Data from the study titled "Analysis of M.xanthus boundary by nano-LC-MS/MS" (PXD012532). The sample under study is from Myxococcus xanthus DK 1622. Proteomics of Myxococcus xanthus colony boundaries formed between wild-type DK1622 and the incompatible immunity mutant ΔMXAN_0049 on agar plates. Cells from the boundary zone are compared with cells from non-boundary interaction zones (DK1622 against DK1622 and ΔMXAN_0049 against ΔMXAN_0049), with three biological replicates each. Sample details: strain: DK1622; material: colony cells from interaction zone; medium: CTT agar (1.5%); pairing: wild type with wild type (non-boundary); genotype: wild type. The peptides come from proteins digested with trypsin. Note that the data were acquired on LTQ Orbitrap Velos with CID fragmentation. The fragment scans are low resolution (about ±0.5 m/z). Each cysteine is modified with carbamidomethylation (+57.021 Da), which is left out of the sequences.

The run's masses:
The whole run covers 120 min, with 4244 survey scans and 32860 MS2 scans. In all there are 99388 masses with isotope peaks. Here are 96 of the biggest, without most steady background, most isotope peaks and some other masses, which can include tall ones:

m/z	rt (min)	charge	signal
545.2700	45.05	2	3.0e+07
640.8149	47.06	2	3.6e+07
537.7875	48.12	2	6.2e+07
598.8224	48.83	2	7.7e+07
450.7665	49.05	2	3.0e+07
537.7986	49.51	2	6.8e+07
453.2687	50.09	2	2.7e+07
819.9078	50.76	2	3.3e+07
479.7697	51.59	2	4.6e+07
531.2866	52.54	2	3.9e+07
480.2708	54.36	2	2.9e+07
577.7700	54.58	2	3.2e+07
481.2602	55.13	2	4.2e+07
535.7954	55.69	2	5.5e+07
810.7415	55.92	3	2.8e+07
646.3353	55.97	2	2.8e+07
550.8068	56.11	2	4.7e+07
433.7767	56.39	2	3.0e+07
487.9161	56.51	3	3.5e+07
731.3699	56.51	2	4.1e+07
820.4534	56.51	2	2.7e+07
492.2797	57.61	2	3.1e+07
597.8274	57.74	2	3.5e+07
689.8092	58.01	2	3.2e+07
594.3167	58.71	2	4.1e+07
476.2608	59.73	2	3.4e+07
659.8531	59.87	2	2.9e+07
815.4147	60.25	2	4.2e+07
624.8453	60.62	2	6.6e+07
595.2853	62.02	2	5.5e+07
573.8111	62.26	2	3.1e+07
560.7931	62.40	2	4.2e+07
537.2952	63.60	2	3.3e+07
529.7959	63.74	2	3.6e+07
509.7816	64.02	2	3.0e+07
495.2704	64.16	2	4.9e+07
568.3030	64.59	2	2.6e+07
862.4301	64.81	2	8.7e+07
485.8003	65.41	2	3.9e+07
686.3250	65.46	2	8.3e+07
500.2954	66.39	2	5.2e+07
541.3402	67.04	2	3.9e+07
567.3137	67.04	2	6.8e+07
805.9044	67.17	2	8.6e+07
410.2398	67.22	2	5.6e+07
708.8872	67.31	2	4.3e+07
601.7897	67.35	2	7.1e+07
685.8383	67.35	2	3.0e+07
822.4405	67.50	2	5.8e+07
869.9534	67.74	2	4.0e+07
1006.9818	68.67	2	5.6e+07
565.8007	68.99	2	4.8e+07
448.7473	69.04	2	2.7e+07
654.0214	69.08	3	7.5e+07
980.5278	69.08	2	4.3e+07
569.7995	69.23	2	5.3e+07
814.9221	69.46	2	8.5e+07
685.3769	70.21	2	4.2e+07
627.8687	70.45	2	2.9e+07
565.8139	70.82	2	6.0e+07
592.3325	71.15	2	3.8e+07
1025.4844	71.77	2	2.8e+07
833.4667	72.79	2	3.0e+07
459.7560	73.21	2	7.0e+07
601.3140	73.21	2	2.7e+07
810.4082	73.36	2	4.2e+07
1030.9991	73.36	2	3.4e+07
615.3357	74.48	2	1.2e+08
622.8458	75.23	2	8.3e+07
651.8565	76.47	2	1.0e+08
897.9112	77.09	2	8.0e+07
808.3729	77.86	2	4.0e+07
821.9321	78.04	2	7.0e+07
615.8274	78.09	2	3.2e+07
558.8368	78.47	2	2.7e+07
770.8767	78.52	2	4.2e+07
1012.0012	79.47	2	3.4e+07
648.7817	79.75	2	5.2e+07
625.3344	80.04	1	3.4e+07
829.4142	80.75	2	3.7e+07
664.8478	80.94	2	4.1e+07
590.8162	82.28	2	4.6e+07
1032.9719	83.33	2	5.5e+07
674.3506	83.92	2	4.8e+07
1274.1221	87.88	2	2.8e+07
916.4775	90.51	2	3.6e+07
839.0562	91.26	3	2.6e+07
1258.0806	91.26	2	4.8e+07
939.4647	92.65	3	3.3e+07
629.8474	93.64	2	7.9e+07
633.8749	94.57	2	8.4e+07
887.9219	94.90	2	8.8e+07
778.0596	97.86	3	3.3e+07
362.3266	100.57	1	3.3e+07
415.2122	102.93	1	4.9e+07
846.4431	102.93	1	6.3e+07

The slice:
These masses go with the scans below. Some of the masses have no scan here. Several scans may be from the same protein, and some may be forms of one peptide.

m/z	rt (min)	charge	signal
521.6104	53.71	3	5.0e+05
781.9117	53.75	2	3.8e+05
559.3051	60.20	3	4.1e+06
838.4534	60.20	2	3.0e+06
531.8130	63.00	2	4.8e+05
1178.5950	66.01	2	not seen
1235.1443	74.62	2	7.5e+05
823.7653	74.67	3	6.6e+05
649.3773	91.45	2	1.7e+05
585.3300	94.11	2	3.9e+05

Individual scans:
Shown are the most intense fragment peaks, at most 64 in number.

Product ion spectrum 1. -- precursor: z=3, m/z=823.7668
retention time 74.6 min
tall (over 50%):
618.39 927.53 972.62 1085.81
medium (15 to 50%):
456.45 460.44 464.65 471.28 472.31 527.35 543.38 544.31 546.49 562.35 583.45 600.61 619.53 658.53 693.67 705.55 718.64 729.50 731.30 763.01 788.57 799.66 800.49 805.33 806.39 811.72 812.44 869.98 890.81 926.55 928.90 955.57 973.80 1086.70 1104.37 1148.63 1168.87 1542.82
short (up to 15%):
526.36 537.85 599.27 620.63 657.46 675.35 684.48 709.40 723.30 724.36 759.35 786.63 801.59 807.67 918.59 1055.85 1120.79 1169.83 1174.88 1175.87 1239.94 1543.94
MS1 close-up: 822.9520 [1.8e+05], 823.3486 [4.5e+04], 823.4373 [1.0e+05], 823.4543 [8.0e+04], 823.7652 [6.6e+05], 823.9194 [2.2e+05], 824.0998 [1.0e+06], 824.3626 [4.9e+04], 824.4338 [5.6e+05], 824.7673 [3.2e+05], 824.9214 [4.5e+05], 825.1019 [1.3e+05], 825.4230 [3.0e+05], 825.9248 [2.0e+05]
Proposed peptide: LVINQQTEEIASTDPVLGPTTSR
Confidence: 90%
From: General secretion pathway protein D (gspD, Q1D9E0)
Peak identities:
927.53 y_9
618.39 y_6
926.55 b_8 or b_17++
1542.82 b_14
869.98 b_16++
705.55 b_13-H2O++
619.53 y_6 M+1
543.38 y_5-H2O
763.01 b_14-H2O++

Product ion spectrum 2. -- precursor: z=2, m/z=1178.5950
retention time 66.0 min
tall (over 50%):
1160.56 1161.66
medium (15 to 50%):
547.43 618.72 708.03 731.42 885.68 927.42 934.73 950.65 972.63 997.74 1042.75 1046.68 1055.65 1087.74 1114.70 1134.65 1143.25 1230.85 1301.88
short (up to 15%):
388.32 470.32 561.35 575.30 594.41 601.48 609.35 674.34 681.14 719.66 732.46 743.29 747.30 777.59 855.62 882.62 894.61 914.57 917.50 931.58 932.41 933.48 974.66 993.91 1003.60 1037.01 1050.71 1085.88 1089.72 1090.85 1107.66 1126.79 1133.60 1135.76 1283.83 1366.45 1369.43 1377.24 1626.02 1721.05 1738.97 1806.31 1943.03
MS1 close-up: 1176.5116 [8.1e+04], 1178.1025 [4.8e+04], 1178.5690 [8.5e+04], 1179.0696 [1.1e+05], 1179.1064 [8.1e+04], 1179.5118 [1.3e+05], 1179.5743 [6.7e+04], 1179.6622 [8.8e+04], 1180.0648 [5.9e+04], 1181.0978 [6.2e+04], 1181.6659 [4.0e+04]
Proposed peptide: VINQQTEEIASTDPVLGPTTSR
Confidence: 90%
From: General secretion pathway protein D (gspD, Q1D9E0)
Peak identities:
731.42 y_7
1055.65 b_9
1230.85 y_12
618.72 y_6
1042.75 y_10
1301.88 y_13
708.03 y_14++
1626.02 b_15
732.46 y_7 M+1
561.35 y_5
1126.79 b_10
1738.97 b_16
1721.05 b_16-H2O
601.48 y_6-NH3
914.57 a_8
1283.83 y_13-H2O

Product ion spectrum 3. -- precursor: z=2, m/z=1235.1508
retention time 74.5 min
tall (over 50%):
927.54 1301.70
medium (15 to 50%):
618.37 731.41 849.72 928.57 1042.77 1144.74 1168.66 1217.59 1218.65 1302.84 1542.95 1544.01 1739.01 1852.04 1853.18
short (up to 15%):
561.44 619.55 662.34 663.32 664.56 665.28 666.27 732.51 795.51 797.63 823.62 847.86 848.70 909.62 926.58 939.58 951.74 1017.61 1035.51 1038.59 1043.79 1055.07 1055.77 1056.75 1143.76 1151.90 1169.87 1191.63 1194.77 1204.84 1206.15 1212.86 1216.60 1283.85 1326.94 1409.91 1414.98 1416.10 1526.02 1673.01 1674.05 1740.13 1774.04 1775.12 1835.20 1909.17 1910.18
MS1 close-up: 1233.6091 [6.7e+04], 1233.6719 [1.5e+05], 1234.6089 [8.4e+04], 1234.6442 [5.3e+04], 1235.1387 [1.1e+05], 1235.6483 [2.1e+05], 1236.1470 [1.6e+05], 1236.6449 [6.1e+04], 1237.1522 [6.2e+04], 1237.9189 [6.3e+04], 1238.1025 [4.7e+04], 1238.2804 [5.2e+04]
Same neutral mass as scan 1, in a different charge state and at about the same time. Recurring here: scan 1's b_14, y_6 and y_9.
Proposed peptide: LVINQQTEEIASTDPVLGPTTSR
Confidence: 99%
From: General secretion pathway protein D (gspD, Q1D9E0)
Peak identities:
927.54 y_9
1301.70 y_13
618.37 y_6
928.57 y_9 M+1
1544.01 y_15
1042.77 y_10
1302.84 y_13 M+1
1168.66 b_10
731.41 y_7
1852.04 b_17
1542.95 b_14
1853.18 b_17 M+1
1739.01 b_16
1774.04 y_17
1143.76 y_11
561.44 y_5
732.51 y_7 M+1
1414.98 y_14
1673.01 y_16
1416.10 y_14 M+1
926.58 b_8
1835.20 b_17-NH3
1283.85 y_13-H2O
1055.77 b_9
1409.91 b_13-H2O
1212.86 y_12-H2O
1151.90 b_10-NH3
1043.79 y_10 M+1
1326.94 b_12
1038.59 b_9-NH3
1740.13 b_16 M+1
1910.18 b_18 M+1
1056.75 b_9 M+1
1909.17 b_18
619.55 y_6 M+1
1674.05 y_16 M+1
797.63 b_7
951.74 y_18++
1775.12 y_17 M+1

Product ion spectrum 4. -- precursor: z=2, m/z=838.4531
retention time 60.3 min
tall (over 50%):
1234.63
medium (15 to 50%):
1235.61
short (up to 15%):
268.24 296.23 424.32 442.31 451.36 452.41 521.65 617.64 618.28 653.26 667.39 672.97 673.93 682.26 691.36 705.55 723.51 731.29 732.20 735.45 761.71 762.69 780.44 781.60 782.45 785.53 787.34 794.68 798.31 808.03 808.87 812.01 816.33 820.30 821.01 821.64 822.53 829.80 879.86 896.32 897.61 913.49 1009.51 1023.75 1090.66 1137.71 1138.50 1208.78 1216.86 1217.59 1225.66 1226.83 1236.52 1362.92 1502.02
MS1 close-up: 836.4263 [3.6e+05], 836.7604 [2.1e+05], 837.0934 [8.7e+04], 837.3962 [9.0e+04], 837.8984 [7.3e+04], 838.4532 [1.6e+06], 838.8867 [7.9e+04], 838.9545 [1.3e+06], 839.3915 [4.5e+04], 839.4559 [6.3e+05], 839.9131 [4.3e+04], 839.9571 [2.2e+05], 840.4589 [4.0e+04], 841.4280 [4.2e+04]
Proposed peptide: LTVKPQINESDYIR
Confidence: 99%
From: General secretion pathway protein D (gspD, Q1D9E0)
Peak identities:
1234.63 y_10
1235.61 y_10 M+1
682.26 y_11++
451.36 y_3
896.32 y_7
1225.66 b_11
1009.51 y_8
296.23 b_3-H2O
782.45 y_6
1137.71 y_9
780.44 b_7
1023.75 b_9
424.32 b_4-H2O
1226.83 b_11 M+1
1217.59 y_10-NH3
452.41 y_3 M+1
781.60 b_7 M+1

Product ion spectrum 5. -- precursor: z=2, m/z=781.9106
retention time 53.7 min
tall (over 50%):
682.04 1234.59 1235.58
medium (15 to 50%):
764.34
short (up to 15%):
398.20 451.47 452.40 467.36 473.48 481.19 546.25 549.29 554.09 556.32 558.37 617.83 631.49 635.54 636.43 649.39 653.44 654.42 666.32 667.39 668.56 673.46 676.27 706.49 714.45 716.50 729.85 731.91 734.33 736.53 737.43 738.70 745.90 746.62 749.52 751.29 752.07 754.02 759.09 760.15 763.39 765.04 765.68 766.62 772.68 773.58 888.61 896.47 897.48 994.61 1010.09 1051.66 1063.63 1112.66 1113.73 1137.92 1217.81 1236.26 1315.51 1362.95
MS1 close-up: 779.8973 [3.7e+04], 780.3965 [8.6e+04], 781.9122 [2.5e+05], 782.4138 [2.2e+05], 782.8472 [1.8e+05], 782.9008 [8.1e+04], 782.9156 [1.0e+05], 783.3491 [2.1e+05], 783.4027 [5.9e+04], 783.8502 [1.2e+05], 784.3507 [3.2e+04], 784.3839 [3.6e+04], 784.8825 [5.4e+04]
Against scan 4, the neutral mass is about 113.08 Da lighter. Recurring here: that scan's y_3, y_7, y_10 and y_11++. Moved by the same mass: that scan's b_7 to 667.39 (b_6 here), b_11 to 1112.66 (b_10 here).
Proposed peptide: TVKPQINESDYIR
Confidence: 99%
From: General secretion pathway protein D (gspD, Q1D9E0)
Peak identities:
1234.59 y_10
682.04 y_11++
1235.58 y_10 M+1
764.34 y_6-H2O or b_7-NH3
763.39 b_7-H2O
896.47 y_7
451.47 y_3
772.68 precursor-H2O++
617.83 y_10++
667.39 b_6
653.44 y_5
1112.66 b_10
668.56 b_6 M+1
897.48 y_7 M+1
654.42 y_5 M+1
649.39 b_6-H2O
549.29 y_4-NH3
1113.73 b_10 M+1
452.40 y_3 M+1

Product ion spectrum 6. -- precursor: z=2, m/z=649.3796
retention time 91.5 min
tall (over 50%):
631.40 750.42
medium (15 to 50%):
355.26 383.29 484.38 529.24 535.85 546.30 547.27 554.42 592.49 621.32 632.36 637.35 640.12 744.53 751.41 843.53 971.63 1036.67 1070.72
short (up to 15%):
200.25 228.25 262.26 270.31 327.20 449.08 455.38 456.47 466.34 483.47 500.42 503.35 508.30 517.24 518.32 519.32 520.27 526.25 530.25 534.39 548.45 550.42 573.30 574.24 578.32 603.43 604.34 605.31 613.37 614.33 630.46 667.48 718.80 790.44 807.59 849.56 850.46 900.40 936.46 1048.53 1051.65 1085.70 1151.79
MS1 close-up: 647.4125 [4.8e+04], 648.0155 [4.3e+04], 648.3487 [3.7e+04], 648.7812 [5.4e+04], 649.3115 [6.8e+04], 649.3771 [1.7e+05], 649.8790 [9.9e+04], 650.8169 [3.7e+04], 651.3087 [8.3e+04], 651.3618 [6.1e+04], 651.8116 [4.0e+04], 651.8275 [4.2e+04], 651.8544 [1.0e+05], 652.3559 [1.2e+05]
Proposed peptide: NIVQVIQQLDK
Confidence: 99%
From: General secretion pathway protein D (gspD, Q1D9E0)
Peak identities:
631.40 y_5
971.63 y_8
640.12 precursor-H2O++
1070.72 y_9
535.85 y_9++
744.53 y_6
632.36 y_5 M+1
843.53 y_7
554.42 b_5
592.49 y_10++
1036.67 b_9
327.20 b_3
614.33 y_5-NH3
503.35 y_4
613.37 y_5-H2O
667.48 b_6
228.25 b_2
200.25 a_2
262.26 y_2
455.38 b_4
1151.79 b_10

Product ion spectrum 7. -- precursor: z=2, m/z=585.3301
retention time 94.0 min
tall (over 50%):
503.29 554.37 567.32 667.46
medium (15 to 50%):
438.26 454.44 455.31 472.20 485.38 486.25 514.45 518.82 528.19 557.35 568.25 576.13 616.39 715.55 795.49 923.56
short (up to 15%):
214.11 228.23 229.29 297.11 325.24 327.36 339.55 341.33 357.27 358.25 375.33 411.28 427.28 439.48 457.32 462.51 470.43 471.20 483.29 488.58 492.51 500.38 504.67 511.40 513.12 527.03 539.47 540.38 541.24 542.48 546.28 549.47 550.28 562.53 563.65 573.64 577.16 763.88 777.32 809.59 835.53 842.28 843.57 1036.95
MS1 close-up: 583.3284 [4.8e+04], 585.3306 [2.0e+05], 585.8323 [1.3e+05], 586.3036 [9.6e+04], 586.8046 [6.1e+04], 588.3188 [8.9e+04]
Compared with scan 6, this peptide measures about 128.10 Da lighter. Shared peaks include that scan's b_2, b_3, b_4, b_5 and b_6. Shifted by that mass: scan 6's y_4 to 375.33 (y_3 here), y_5 to 503.29 (y_4 here), y_6 to 616.39 (y_5 here), y_7 to 715.55 (y_6 here), y_8 to 843.57 (y_7 here).
Proposed peptide: NIVQVIQQLD
Confidence: 99%
From: General secretion pathway protein D (gspD, Q1D9E0)
Peak identities:
667.46 b_6
503.29 y_4
554.37 b_5
576.13 precursor-H2O++
616.39 y_5
923.56 b_8
715.55 y_6
455.31 b_4
486.25 y_4-NH3
438.26 b_4-NH3
795.49 b_7
843.57 y_7
327.36 b_3
375.33 y_3
228.23 b_2
427.28 a_4

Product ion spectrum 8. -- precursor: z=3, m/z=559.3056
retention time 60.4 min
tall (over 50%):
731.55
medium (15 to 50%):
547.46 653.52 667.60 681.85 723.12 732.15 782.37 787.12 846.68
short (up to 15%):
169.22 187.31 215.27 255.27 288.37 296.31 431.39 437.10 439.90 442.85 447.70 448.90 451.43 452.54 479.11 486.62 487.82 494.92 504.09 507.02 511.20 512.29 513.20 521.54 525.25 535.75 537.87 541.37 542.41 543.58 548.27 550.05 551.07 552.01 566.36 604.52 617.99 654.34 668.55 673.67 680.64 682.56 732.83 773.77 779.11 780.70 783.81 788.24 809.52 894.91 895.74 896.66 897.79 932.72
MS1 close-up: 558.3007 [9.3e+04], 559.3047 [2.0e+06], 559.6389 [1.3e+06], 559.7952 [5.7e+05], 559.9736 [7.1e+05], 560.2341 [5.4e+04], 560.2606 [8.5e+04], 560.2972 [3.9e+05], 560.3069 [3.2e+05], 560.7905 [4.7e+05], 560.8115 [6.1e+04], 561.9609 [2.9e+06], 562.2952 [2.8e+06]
The same neutral mass as scan 4, in a different charge state and at about the same time. Recurring here: scan 4's b_7, y_3, y_7 and y_11++.
Proposed peptide: LTVKPQINESDYIR
Confidence: 99%
From: General secretion pathway protein D (gspD, Q1D9E0)
Peak identities:
731.55 y_12++
782.37 y_13++
653.52 y_5
667.60 b_6
681.85 y_11++
896.66 y_7
215.27 b_2
512.29 b_9++
448.90 y_7++
780.70 b_7
654.34 y_5 M+1
451.43 y_3
521.54 b_5-H2O
566.36 y_4
897.79 y_7 M+1
668.55 b_6 M+1
288.37 y_2
187.31 a_2
617.99 y_10++

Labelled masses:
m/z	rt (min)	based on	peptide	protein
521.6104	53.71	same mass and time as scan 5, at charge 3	TVKPQINESDYIR	gspD
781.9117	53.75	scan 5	TVKPQINESDYIR	gspD
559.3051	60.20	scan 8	LTVKPQINESDYIR	gspD
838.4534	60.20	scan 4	LTVKPQINESDYIR	gspD
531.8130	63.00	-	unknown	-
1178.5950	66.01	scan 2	VINQQTEEIASTDPVLGPTTSR	gspD
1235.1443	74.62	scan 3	LVINQQTEEIASTDPVLGPTTSR	gspD
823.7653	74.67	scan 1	LVINQQTEEIASTDPVLGPTTSR	gspD
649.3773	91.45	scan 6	NIVQVIQQLDK	gspD
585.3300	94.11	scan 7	NIVQVIQQLD	gspD

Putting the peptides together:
- Scans 1, 2, 3, 4, 5, 6, 7 and 8: 6 peptides of General secretion pathway protein D (gspD, Q1D9E0). These scans cover residues 419-429 and 606-642 of its 863 residues.